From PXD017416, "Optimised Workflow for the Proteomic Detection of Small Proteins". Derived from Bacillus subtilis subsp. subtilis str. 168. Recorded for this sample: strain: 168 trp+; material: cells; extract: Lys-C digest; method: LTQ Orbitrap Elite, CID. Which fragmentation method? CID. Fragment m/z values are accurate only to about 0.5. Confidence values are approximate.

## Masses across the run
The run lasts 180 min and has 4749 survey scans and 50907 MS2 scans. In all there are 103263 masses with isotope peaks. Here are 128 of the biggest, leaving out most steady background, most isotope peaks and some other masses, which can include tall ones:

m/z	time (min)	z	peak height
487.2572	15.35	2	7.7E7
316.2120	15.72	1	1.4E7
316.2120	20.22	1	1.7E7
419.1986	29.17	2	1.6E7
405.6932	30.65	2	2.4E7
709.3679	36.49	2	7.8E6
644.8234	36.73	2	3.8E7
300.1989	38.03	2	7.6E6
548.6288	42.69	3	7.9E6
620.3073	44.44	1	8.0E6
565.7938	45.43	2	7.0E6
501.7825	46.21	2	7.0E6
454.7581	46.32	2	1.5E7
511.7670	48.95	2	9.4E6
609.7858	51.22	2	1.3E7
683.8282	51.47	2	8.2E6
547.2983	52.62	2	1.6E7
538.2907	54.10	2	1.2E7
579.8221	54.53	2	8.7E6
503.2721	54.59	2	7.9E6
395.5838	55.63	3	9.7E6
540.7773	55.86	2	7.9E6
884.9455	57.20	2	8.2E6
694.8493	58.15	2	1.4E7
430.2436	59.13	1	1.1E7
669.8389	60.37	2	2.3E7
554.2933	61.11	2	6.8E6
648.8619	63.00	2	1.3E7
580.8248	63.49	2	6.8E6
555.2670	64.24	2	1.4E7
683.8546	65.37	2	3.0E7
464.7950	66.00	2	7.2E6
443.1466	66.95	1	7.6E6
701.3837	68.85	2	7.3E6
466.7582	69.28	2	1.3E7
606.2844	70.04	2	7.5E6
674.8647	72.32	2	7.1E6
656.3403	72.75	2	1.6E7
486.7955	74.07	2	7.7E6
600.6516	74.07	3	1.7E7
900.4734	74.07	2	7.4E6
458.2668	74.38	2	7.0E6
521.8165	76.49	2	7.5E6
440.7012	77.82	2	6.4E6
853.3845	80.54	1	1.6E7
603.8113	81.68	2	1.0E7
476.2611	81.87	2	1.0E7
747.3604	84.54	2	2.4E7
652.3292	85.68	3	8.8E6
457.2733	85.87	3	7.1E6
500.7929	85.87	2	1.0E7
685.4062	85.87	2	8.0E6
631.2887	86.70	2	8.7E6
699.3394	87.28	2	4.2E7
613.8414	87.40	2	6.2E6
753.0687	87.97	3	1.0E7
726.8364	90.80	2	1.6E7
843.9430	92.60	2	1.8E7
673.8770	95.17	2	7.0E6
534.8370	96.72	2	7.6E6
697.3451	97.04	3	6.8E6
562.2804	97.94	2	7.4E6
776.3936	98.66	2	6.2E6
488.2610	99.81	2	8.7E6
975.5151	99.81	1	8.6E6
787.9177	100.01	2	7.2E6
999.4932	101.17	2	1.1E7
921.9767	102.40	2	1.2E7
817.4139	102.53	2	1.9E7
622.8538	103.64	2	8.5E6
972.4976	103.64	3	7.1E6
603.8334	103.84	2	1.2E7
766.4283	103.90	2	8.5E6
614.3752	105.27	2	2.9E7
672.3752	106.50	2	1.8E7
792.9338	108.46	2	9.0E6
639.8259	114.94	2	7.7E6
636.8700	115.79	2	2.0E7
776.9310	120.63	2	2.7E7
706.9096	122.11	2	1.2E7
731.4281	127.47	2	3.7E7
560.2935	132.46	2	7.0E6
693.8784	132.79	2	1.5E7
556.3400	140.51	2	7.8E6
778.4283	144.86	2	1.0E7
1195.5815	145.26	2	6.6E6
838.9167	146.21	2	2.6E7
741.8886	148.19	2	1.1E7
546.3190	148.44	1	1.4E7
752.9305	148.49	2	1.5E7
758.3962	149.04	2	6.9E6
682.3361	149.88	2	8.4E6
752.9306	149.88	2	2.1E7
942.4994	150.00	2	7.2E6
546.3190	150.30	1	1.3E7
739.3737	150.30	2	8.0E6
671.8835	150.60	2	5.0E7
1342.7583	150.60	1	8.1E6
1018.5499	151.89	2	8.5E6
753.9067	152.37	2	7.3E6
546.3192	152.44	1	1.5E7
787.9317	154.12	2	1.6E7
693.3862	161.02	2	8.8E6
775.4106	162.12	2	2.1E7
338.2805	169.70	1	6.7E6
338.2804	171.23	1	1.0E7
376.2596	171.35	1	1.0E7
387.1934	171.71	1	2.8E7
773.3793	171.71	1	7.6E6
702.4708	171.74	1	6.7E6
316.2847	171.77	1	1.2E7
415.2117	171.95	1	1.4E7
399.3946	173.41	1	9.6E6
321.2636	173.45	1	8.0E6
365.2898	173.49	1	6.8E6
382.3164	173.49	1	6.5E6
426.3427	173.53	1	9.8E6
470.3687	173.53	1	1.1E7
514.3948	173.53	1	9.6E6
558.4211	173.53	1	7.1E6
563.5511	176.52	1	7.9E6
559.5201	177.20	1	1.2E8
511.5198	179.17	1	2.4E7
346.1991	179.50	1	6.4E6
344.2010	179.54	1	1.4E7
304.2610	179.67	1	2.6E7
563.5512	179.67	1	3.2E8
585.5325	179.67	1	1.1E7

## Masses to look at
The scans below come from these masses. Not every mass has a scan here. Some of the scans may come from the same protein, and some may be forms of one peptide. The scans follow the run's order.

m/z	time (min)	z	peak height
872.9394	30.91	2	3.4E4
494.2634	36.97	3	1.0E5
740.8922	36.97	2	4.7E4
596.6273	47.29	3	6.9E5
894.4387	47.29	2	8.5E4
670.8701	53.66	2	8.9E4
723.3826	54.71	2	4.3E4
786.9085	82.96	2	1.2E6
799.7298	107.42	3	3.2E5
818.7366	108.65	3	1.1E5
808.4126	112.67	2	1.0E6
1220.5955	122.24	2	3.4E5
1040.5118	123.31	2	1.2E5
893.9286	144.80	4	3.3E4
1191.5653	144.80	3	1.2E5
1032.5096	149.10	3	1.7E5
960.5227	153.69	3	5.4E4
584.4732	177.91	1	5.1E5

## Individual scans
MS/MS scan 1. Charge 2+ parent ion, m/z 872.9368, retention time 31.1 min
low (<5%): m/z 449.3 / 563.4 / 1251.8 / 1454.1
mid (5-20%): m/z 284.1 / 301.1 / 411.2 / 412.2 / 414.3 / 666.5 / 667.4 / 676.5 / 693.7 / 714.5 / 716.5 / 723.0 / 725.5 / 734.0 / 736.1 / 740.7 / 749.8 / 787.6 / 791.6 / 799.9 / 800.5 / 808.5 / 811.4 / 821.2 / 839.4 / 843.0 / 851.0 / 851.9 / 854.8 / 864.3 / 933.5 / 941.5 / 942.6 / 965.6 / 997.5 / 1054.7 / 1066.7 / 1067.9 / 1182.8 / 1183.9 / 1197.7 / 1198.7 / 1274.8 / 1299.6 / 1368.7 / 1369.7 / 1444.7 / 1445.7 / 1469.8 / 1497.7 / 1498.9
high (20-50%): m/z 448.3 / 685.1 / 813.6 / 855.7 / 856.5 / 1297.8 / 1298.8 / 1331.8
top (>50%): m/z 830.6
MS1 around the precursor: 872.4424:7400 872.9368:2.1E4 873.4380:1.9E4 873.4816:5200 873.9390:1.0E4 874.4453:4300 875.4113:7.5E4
Ranking:
* YHLGANRELQDAETK (0.99)
Source protein: 2-oxoglutarate dehydrogenase E1 component (odhA, P23129)
What each peak is: 1297.8 -> b11; 1298.8 -> b11 isotope; 685.1 -> b12²⁺; 1331.8 -> y12; 448.3 -> y4; 791.6 -> y14²⁺; 864.3 -> prec-H2O²⁺; 1497.7 -> b13; 799.9 -> b14²⁺; 1444.7 -> y13; 1182.8 -> b10; 414.3 -> b3; 1368.7 -> b12; 1369.7 -> b12 isotope; 301.1 -> b2; 941.5 -> b8; 1445.7 -> y13 isotope; 1054.7 -> b9; 723.0 -> y13²⁺; 1274.8 -> y11; 933.5 -> y8; 666.5 -> y12²⁺; 1469.8 -> a13; 1183.9 -> b10 isotope; 449.3 -> y4 isotope; 563.4 -> y5

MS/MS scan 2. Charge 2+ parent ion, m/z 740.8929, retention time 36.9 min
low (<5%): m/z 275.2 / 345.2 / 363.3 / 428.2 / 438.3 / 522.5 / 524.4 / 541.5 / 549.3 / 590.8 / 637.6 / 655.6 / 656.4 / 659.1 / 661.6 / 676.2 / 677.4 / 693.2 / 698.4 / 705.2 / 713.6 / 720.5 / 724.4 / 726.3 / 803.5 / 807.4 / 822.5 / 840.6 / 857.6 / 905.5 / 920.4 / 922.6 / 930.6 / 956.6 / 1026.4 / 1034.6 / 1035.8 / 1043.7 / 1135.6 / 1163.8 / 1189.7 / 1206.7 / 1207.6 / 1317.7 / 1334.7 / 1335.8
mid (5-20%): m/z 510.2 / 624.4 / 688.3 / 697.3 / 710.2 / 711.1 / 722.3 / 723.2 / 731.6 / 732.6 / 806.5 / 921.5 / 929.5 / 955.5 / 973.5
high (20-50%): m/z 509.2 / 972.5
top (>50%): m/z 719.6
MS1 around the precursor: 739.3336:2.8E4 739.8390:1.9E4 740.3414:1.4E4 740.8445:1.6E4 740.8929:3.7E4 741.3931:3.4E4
Ranking:
* [+43.0058]-SVTKRIEDAYQK (0.50)
* SVTK[+43.0058]RIEDAYQK (0.35)
The peaks do not settle the modification site.
Source protein: 2-oxoglutarate dehydrogenase E1 component (odhA, P23129)
What each peak is, assuming the first: 509.2 -> y4; 972.5 -> b8; 973.5 -> b8 isotope; 955.5 -> b8-NH3; 510.2 -> y4 isotope; 624.4 -> y5; 1334.7 -> b11; 1043.7 -> b9; 1206.7 -> b10; 857.6 -> b7; 1207.6 -> b10 isotope; 956.6 -> b8-NH3 isotope; 438.3 -> y3; 275.2 -> y2; 1335.8 -> b11 isotope

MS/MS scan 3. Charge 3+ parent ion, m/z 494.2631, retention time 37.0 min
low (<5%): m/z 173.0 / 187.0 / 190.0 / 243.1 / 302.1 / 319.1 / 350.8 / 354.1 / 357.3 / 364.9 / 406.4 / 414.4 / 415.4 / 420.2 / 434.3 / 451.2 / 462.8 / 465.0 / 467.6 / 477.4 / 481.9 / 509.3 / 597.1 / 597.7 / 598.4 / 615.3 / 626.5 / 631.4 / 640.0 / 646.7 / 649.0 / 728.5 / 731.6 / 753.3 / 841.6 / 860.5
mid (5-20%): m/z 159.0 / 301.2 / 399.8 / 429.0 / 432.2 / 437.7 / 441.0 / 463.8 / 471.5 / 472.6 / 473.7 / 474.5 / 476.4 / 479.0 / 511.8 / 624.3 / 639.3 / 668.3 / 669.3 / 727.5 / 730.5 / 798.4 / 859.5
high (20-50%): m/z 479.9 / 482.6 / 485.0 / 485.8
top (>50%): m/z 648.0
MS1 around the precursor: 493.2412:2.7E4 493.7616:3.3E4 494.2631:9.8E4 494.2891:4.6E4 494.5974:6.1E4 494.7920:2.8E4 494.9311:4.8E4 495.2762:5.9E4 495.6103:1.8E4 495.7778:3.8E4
Ranking:
* SVTK[+43.0058]RIEDAYQK (0.85)
Source protein: 2-oxoglutarate dehydrogenase E1 component (odhA, P23129)
What each peak is: 648.0 -> y10²⁺; 639.3 -> y10-NH3²⁺ or y10-H2O²⁺; 668.3 -> b11²⁺; 432.2 -> y10³⁺; 511.8 -> y8²⁺; 624.3 -> y5; 615.3 -> b5; 187.0 -> b2; 509.3 -> y4; 753.3 -> y6

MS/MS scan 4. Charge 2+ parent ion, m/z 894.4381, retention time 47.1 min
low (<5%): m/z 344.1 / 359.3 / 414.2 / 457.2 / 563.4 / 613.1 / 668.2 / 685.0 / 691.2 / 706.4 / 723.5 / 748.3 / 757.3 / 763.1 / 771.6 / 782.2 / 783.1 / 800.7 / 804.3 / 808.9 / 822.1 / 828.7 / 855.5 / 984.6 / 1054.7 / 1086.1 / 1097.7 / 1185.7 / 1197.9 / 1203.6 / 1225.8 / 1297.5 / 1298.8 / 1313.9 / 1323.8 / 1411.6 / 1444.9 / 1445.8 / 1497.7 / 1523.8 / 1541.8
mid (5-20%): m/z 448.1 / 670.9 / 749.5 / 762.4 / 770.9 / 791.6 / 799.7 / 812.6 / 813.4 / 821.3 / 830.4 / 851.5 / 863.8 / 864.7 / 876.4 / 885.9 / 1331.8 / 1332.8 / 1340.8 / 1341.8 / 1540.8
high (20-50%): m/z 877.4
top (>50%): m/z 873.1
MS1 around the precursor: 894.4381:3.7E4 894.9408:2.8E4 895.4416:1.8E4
Against scan 1, this peptide measures about 43.00 Da heavier. The peaks in common include that scan's y4, y5, y12, y13 and y14²⁺. Moved by the same mass: scan 1's b2 to 344.1, b3 to 457.2, b8 to 984.6, b9 to 1097.7, b10 to 1225.8.
Ranking:
* [+43.0058]-YHLGANRELQDAETK (0.90)
Source protein: 2-oxoglutarate dehydrogenase E1 component (odhA, P23129)
What each peak is: 1340.8 -> b11; 791.6 -> y14²⁺; 770.9 -> b13²⁺; 448.1 -> y4; 1331.8 -> y12; 1341.8 -> b11 isotope; 1540.8 -> b13; 1332.8 -> y12 isotope; 855.5 -> b7; 344.1 -> b2; 1444.9 -> y13; 1225.8 -> b10; 1541.8 -> b13 isotope; 1445.8 -> y13 isotope; 1203.6 -> y10; 1185.7 -> y10-H2O; 563.4 -> y5; 1523.8 -> b13-NH3; 359.3 -> y3-H2O; 457.2 -> b3; 1097.7 -> b9; 984.6 -> b8

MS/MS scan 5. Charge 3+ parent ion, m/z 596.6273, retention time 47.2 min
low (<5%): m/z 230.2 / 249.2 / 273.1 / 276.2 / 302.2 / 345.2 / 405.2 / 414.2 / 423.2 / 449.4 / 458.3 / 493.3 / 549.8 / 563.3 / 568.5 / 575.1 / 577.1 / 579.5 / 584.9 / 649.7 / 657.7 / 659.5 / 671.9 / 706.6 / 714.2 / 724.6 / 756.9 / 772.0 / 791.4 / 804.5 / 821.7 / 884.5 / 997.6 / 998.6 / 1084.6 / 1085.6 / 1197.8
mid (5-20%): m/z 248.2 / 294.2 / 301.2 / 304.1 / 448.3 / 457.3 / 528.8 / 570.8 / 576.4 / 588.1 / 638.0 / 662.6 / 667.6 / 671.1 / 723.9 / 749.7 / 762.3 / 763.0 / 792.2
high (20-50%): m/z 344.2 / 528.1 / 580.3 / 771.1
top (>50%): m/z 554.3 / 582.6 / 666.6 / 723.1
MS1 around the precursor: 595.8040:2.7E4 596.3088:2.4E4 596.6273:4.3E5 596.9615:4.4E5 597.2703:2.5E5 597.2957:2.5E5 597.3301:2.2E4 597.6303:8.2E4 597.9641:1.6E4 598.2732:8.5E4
The same neutral mass as scan 4, at another charge and at about the same time. The peaks in common include that scan's b2, b3, b13²⁺, y4, y5 and y14²⁺.
Ranking:
* [+43.0058]-YHLGANRELQDAETK (0.85)
Source protein: 2-oxoglutarate dehydrogenase E1 component (odhA, P23129)
What each peak is: 723.1 -> y13²⁺; 666.6 -> y12²⁺; 528.1 -> y14³⁺; 771.1 -> b13²⁺; 344.2 -> b2; 671.1 -> b11²⁺; 448.3 -> y4; 248.2 -> y2; 457.3 -> b3; 638.0 -> y11²⁺; 791.4 -> y14²⁺; 706.6 -> b12²⁺; 458.3 -> b3 isotope; 230.2 -> y2-H2O; 563.3 -> y5; 449.4 -> y4 isotope; 804.5 -> y7

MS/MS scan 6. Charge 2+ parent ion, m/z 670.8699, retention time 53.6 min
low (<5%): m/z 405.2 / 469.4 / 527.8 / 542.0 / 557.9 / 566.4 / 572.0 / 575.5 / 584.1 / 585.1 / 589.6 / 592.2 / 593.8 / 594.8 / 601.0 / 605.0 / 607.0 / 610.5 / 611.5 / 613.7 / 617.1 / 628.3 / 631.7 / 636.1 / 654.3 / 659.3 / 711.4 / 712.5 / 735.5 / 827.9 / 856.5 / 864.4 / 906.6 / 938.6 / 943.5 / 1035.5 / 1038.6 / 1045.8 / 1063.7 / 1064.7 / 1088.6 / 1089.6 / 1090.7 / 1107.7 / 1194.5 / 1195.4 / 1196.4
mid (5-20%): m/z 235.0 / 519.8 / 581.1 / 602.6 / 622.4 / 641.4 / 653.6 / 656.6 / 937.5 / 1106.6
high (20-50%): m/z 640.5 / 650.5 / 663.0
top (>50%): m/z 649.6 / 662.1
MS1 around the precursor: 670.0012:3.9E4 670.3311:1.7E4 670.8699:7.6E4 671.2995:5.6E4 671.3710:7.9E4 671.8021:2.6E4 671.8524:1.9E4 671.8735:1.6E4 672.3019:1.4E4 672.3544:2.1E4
Ranking:
* HPTVKQIFAEK[+43.0058] (0.35)
* HPTVK[+43.0058]QIFAEK (0.30)
The peaks do not settle the modification site.
Source protein: 2-oxoglutarate dehydrogenase E1 component (odhA, P23129), if the peptide is right
What each peak is, assuming the first: 662.1 -> prec-H2O²⁺; 602.6 -> y10²⁺; 1106.6 -> y9; 235.0 -> b2; 1107.7 -> y9 isotope; 1089.6 -> y9-NH3; 1088.6 -> y9-H2O; 1090.7 -> y9-NH3 isotope

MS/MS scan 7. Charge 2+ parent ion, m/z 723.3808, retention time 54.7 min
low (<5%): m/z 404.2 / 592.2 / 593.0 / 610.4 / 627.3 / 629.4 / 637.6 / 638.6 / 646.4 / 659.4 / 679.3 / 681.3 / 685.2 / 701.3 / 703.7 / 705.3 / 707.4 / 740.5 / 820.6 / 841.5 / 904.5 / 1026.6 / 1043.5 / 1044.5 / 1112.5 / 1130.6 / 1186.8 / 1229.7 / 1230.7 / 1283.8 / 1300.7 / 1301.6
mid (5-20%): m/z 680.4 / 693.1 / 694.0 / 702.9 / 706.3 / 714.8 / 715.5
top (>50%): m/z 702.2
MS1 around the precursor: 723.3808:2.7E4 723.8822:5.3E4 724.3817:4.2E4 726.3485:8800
Ranking:
* [+43.0058]-FAVEYRKTFNK (0.15)
* FAVEYRKTFNK[+43.0058] (0.10)
The peaks do not settle the modification site.
Source protein: 2-oxoglutarate dehydrogenase E1 component (odhA, P23129), if the peptide is right
What each peak is, assuming the first: 637.6 -> y5; 593.0 -> y9²⁺

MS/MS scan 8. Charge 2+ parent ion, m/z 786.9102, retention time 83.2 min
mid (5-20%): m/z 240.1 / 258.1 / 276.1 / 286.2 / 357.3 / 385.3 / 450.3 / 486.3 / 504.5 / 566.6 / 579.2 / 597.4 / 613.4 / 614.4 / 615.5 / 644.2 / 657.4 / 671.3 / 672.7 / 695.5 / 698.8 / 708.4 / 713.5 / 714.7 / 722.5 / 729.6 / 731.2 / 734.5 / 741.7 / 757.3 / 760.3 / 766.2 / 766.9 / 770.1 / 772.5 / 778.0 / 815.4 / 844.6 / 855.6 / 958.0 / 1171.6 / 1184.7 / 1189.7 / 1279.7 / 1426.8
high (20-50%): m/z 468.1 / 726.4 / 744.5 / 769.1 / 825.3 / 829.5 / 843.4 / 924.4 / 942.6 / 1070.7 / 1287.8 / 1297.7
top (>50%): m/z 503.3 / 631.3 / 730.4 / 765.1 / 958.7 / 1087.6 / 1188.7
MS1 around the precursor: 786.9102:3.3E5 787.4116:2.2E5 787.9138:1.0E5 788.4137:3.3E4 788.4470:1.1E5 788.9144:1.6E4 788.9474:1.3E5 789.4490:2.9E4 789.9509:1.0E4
Ranking:
* EGVVTEEVVQNIEK (0.99)
Source protein: 2-oxoglutarate dehydrogenase E1 component (odhA, P23129)
What each peak is: 1188.7 -> y10; 730.4 -> y6; 631.3 -> y5; 1087.6 -> y9; 958.7 -> y8; 503.3 -> y4; 829.5 -> y7; 942.6 -> b9; 924.4 -> b9-H2O; 1070.7 -> b10; 843.4 -> b8; 1287.8 -> y11; 726.4 -> b7-H2O; 744.5 -> b7; 1297.7 -> b12; 778.0 -> prec-H2O²⁺; 614.4 -> y5-NH3; 1426.8 -> b13; 276.1 -> y2; 722.5 -> y13²⁺; 731.2 -> y6 isotope; 1184.7 -> b11; 1279.7 -> b12-H2O; 286.2 -> b3; 597.4 -> b6-H2O; 844.6 -> b8 isotope; 357.3 -> a4; 504.5 -> y4 isotope; 613.4 -> y5-H2O; 385.3 -> b4; 1189.7 -> y10 isotope; 1171.6 -> y10-NH3; 815.4 -> a8

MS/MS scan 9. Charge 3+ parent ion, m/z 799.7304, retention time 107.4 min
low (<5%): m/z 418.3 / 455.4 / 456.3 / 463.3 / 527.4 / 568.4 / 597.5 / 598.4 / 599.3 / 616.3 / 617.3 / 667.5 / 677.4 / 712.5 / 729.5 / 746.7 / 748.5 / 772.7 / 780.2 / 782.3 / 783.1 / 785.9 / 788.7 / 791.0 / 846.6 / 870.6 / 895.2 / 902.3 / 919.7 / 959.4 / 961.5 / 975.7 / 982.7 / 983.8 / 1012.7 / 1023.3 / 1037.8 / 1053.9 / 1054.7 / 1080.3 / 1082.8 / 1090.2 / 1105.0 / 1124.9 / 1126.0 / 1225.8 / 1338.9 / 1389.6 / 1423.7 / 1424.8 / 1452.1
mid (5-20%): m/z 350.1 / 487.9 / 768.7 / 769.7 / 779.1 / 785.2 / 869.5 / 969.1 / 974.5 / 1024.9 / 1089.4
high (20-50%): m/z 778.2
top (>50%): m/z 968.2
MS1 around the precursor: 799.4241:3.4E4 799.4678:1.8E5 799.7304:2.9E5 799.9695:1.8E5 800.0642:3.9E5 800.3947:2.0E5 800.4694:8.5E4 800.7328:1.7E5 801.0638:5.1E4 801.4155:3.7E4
Ranking:
* GYEIPIVHVNADDPEAC[+57.0215]LSAVK (0.99)
Source protein: 2-oxoglutarate dehydrogenase E1 component (odhA, P23129)
What each peak is: 968.2 -> y18²⁺; 1089.4 -> y20²⁺ or y10; 1024.9 -> y19²⁺; 974.5 -> y9; 487.9 -> y9²⁺; 350.1 -> b3; 463.3 -> b4; 1126.0 -> b21²⁺; 748.5 -> y7; 975.7 -> y9 isotope; 1423.7 -> b13; 1424.8 -> b13 isotope

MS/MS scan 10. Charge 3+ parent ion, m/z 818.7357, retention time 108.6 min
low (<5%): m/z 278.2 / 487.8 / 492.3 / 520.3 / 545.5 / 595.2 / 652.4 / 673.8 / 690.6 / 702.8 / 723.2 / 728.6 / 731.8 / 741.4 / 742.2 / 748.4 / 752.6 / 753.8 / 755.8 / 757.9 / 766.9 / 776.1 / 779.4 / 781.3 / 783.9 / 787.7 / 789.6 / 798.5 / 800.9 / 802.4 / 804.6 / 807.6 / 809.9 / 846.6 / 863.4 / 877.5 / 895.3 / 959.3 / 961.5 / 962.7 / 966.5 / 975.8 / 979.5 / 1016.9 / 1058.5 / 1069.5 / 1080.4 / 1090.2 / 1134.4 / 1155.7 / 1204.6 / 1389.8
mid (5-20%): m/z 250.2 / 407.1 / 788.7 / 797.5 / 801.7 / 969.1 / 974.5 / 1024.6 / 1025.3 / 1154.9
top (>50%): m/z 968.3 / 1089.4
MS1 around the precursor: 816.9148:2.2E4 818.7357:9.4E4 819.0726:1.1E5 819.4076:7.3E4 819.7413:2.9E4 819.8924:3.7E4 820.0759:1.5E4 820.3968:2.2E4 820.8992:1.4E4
Compared with scan 9, the neutral mass is about 57.02 Da heavier. Shared peaks include scan 9's y7, y9, y9²⁺, y18²⁺ and y19²⁺. Shifted by that mass: that scan's b3 to 407.1, b4 to 520.3.
Ranking:
* [+57.0215]-GYEIPIVHVNADDPEAC[+57.0215]LSAVK (0.70)
Source protein: 2-oxoglutarate dehydrogenase E1 component (odhA, P23129), if the peptide is right
What each peak is: 968.3 -> y18²⁺; 1089.4 -> y20²⁺ or y10; 407.1 -> b3; 1024.6 -> y19²⁺; 974.5 -> y9; 250.2 -> a2; 520.3 -> b4; 487.8 -> y9²⁺; 278.2 -> b2; 804.6 -> y15-H2O²⁺; 748.4 -> y7; 1204.6 -> y11

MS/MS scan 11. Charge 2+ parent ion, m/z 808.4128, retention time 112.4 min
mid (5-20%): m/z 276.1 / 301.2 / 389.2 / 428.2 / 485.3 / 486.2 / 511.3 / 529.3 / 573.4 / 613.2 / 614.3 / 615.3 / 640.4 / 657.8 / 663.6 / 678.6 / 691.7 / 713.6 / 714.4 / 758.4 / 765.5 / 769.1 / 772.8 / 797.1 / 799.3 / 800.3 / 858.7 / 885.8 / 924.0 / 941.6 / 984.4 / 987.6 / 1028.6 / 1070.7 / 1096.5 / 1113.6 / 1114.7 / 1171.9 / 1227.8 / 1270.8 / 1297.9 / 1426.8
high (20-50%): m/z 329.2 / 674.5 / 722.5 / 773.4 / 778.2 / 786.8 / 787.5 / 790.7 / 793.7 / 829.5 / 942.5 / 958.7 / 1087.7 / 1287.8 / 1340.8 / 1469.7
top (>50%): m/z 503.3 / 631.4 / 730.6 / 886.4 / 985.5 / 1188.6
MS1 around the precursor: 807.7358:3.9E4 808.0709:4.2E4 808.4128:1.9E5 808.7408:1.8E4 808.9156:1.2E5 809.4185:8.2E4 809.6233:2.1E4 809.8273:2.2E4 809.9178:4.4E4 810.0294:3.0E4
Relative to scan 8, this peptide measures about 43.01 Da heavier. The peaks in common include scan 8's y5, y6, y7, y8, y9, y10, y11 and y13²⁺. Shifted by that mass: that scan's b3 to 329.2, b4 to 428.2, b7 to 787.5, b8 to 886.4, b9 to 985.5.
Ranking:
* [+43.0058]-EGVVTEEVVQNIEK (0.90)
Source protein: 2-oxoglutarate dehydrogenase E1 component (odhA, P23129)
What each peak is: 985.5 -> b9; 886.4 -> b8; 631.4 -> y5; 730.6 -> y6; 503.3 -> y4; 1188.6 -> y10; 1340.8 -> b12; 787.5 -> b7; 958.7 -> y8; 829.5 -> y7; 1087.7 -> y9; 722.5 -> y13²⁺; 1287.8 -> y11; 1469.7 -> b13; 329.2 -> b3; 640.4 -> b6-H2O; 428.2 -> b4; 941.6 -> y8-NH3; 614.3 -> y5-NH3; 486.2 -> y4-NH3; 389.2 -> y3; 799.3 -> prec-H2O²⁺; 485.3 -> y4-H2O; 511.3 -> b5-H2O; 529.3 -> b5; 1113.6 -> b10; 276.1 -> y2; 1426.8 -> y13-NH3; 1096.5 -> b10-NH3; 1270.8 -> y11-NH3; 301.2 -> a3; 615.3 -> y5-NH3 isotope

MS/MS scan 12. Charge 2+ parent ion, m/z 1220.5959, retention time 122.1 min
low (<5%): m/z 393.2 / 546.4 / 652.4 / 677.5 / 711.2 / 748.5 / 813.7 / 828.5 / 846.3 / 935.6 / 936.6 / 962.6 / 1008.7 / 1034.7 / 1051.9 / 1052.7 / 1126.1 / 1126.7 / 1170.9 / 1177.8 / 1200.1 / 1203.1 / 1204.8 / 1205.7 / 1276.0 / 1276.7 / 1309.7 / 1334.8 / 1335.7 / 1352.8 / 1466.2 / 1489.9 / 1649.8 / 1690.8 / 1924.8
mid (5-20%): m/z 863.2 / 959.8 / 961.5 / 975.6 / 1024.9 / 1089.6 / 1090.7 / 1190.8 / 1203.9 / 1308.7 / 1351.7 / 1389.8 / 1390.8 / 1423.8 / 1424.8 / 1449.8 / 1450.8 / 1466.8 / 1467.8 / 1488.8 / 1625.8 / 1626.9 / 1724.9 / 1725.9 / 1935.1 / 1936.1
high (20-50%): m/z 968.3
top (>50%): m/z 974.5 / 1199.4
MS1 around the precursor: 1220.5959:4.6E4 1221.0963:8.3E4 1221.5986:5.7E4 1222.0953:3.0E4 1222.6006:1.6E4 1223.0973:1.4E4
Compared with scan 9, the neutral mass is about 43.01 Da heavier. Recurring here: that scan's y7, y9, y18²⁺ and y19²⁺. Shifted by that mass: scan 9's b3 to 393.2, b13 to 1466.8.
Ranking:
* [+43.0058]-GYEIPIVHVNADDPEAC[+57.0215]LSAVK (0.80)
Source protein: 2-oxoglutarate dehydrogenase E1 component (odhA, P23129), if the peptide is right
What each peak is: 974.5 -> y9; 968.3 -> y18²⁺; 1089.6 -> y10; 1389.8 -> y13; 1625.8 -> y15; 1626.9 -> y15 isotope; 1449.8 -> b13-NH3; 975.6 -> y9 isotope; 1466.8 -> b13; 1488.8 -> y14; 1390.8 -> y13 isotope; 1724.9 -> y16; 1467.8 -> b13 isotope; 1936.1 -> y18 isotope; 1024.9 -> y19²⁺; 1450.8 -> b13-NH3 isotope; 1351.7 -> b12; 1935.1 -> y18; 1090.7 -> y10 isotope; 1725.9 -> y16 isotope; 1489.9 -> y14 isotope; 813.7 -> y15²⁺; 1334.8 -> b12-NH3; 1335.7 -> b12-NH3 isotope; 677.5 -> y6; 393.2 -> b3; 748.5 -> y7; 1352.8 -> b12 isotope

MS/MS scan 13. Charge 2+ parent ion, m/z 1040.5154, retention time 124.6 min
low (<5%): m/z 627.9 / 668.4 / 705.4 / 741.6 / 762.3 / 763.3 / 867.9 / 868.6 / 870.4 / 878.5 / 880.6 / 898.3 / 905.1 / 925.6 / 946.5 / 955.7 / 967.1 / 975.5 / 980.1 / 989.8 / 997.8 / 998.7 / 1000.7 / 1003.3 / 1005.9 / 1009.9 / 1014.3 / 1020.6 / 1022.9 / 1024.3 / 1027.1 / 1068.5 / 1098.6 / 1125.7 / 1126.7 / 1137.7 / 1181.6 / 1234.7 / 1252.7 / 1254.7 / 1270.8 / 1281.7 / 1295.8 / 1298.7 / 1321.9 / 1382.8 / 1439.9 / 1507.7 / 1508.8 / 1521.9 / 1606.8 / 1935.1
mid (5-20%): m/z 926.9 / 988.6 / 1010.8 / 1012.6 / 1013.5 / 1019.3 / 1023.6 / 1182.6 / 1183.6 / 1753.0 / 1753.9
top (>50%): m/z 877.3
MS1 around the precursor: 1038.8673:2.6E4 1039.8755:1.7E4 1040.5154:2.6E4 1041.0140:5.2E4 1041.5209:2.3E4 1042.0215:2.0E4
Ranking:
* DLVPSEGSIGISYGWTGDVK (0.99)
Source protein: 2-oxoglutarate dehydrogenase E1 component (odhA, P23129)
What each peak is: 877.3 -> y17²⁺; 1012.6 -> y9; 926.9 -> y18²⁺; 1182.6 -> y11; 1183.6 -> y11 isotope; 1753.9 -> y17 isotope; 1753.0 -> y17; 1013.5 -> y9 isotope; 762.3 -> y7; 1439.9 -> y14; 925.6 -> y8; 1068.5 -> b11; 1125.7 -> y10; 1295.8 -> y12; 763.3 -> y7 isotope; 880.6 -> b9-H2O; 898.3 -> b9; 1126.7 -> y10 isotope

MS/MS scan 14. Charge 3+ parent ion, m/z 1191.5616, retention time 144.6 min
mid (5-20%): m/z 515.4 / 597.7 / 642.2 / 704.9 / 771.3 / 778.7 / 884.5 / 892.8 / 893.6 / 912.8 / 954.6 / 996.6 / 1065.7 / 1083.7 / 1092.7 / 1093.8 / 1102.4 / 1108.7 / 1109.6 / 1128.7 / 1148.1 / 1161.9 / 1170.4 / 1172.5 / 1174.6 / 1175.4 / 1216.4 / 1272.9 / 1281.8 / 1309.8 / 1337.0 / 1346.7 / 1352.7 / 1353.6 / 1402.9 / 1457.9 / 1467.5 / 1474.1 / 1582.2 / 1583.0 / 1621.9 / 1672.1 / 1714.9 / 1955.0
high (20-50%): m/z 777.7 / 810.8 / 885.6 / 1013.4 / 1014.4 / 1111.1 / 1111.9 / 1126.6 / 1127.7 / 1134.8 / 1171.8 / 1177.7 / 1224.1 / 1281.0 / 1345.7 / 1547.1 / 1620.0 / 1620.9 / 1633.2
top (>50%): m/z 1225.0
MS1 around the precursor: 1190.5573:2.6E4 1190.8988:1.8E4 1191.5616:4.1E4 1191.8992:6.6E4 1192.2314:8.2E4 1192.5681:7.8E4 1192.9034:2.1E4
Ranking:
* [+43.0058]-EHTAC[+57.0215]EIELPEPVSNGFPDVDTSIDFDVLRK (0.85)
Source protein: 2-oxoglutarate dehydrogenase E1 component (odhA, P23129)
What each peak is: 1013.4 -> y18²⁺ or b8; 810.8 -> y14²⁺ or y22-H2O³⁺; 1126.6 -> b9; 1620.9 -> y14 isotope; 1620.0 -> y14; 1281.0 -> y23²⁺; 1127.7 -> b9 isotope; 1224.1 -> y22²⁺; 1111.1 -> y20²⁺; 777.7 -> y6; 597.7 -> y10²⁺; 892.8 -> y7; 515.4 -> y4; 884.5 -> b7; 771.3 -> b6; 1083.7 -> b19²⁺; 1092.7 -> y9; 1352.7 -> b11; 778.7 -> y6 isotope; 1582.2 -> y28²⁺; 893.6 -> y7 isotope; 1108.7 -> b9-H2O; 912.8 -> y16²⁺; 642.2 -> b5

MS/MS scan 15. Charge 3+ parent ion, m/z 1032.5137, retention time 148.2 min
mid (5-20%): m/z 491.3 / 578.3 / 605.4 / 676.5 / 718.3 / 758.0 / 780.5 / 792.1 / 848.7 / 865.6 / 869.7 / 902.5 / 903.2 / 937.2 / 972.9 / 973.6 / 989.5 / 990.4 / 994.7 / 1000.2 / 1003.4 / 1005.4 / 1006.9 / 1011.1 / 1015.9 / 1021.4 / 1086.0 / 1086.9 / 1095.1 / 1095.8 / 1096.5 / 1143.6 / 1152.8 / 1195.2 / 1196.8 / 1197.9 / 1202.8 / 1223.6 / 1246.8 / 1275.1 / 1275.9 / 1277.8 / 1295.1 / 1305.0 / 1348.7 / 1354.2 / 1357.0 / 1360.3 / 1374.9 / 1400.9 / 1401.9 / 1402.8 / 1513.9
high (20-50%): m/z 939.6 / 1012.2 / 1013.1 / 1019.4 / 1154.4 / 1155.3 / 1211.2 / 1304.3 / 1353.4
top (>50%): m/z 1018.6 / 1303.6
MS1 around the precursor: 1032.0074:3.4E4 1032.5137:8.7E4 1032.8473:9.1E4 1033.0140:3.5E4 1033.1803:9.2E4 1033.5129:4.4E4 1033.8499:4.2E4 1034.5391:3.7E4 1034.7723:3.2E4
Ranking:
* [+43.0058]-GYQVGGAIHIIANNMIGFTTESAESRSTK (0.70)
Source protein: 2-oxoglutarate dehydrogenase E1 component (odhA, P23129), if the peptide is right
What each peak is: 1303.6 -> y25²⁺ or b25²⁺; 1154.4 -> y21²⁺; 937.2 -> y17²⁺; 1275.1 -> y24²⁺; 1086.0 -> y20²⁺; 1400.9 -> y13; 972.9 -> y18²⁺; 902.5 -> y26³⁺; 1401.9 -> y13 isotope; 865.6 -> y8; 1196.8 -> y11; 605.4 -> b6; 1195.2 -> b23²⁺; 792.1 -> b15²⁺; 994.7 -> y9; 491.3 -> y4; 1513.9 -> y14; 1021.4 -> b10-H2O; 1223.6 -> b12; 1152.8 -> b11; 848.7 -> b16²⁺; 1197.9 -> y11 isotope; 578.3 -> y5; 676.5 -> b7

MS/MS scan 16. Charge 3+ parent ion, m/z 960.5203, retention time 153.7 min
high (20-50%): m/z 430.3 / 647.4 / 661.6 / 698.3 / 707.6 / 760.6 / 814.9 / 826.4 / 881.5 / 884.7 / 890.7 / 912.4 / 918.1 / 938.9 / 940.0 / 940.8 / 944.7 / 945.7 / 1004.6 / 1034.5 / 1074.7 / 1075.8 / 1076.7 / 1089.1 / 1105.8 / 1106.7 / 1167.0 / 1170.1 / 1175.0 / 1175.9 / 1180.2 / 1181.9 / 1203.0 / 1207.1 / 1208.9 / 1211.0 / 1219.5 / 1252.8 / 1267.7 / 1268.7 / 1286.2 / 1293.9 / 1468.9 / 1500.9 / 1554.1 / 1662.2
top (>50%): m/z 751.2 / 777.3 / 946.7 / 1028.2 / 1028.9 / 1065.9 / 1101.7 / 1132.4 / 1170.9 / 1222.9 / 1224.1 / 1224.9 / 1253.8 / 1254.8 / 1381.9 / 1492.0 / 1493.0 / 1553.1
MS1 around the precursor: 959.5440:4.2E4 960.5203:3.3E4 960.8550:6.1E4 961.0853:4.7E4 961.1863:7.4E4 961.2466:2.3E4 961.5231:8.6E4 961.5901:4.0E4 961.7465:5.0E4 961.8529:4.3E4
Ranking:
* [+43.0058]-SLAILIHGDAAFPGEGIVAETLNLSSLK (0.30)
Source protein: 2-oxoglutarate dehydrogenase E1 component (odhA, P23129), if the peptide is right
What each peak is: 1224.1 -> b24²⁺; 1075.8 -> y10; 1252.8 -> b12; 1004.6 -> y9; 1034.5 -> b10; 1076.7 -> y10 isotope; 1175.0 -> y11; 1170.1 -> y23²⁺; 1175.9 -> y11 isotope; 1105.8 -> b11; 661.6 -> y6; 938.9 -> b19²⁺; 814.9 -> y16²⁺; 1167.0 -> b23²⁺

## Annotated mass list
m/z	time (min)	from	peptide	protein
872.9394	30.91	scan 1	YHLGANRELQDAETK	odhA
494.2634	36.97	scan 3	SVTK[+43.0058]RIEDAYQK	odhA
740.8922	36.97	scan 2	[+43.0058]-SVTKRIEDAYQK (site uncertain)	odhA
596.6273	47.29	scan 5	[+43.0058]-YHLGANRELQDAETK	odhA
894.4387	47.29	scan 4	[+43.0058]-YHLGANRELQDAETK	odhA
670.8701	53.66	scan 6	HPTVKQIFAEK[+43.0058] (only a guess)	odhA, if the peptide is right
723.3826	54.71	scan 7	[+43.0058]-FAVEYRKTFNK (only a guess)	odhA, if the peptide is right
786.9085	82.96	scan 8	EGVVTEEVVQNIEK	odhA
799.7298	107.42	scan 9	GYEIPIVHVNADDPEAC[+57.0215]LSAVK	odhA
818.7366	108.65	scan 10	[+57.0215]-GYEIPIVHVNADDPEAC[+57.0215]LSAVK (uncertain)	odhA, if the peptide is right
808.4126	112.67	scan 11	[+43.0058]-EGVVTEEVVQNIEK	odhA
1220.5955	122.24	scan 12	[+43.0058]-GYEIPIVHVNADDPEAC[+57.0215]LSAVK (uncertain)	odhA, if the peptide is right
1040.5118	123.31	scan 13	DLVPSEGSIGISYGWTGDVK	odhA
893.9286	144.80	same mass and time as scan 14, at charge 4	[+43.0058]-EHTAC[+57.0215]EIELPEPVSNGFPDVDTSIDFDVLRK	odhA
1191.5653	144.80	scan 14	[+43.0058]-EHTAC[+57.0215]EIELPEPVSNGFPDVDTSIDFDVLRK	odhA
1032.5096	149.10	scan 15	[+43.0058]-GYQVGGAIHIIANNMIGFTTESAESRSTK (uncertain)	odhA, if the peptide is right
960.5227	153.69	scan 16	[+43.0058]-SLAILIHGDAAFPGEGIVAETLNLSSLK (only a guess)	odhA, if the peptide is right
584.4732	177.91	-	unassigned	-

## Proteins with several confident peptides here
- Scans 1, 2, 3, 4, 5, 8, 9, 11, 13 and 14: 6 peptides of 2-oxoglutarate dehydrogenase E1 component (odhA, P23129). These scans cover residues 277-311, 419-440, 499-524 and 530-560 of its 944 residues. Scans 6, 7, 10, 12, 15 and 16 may belong here too.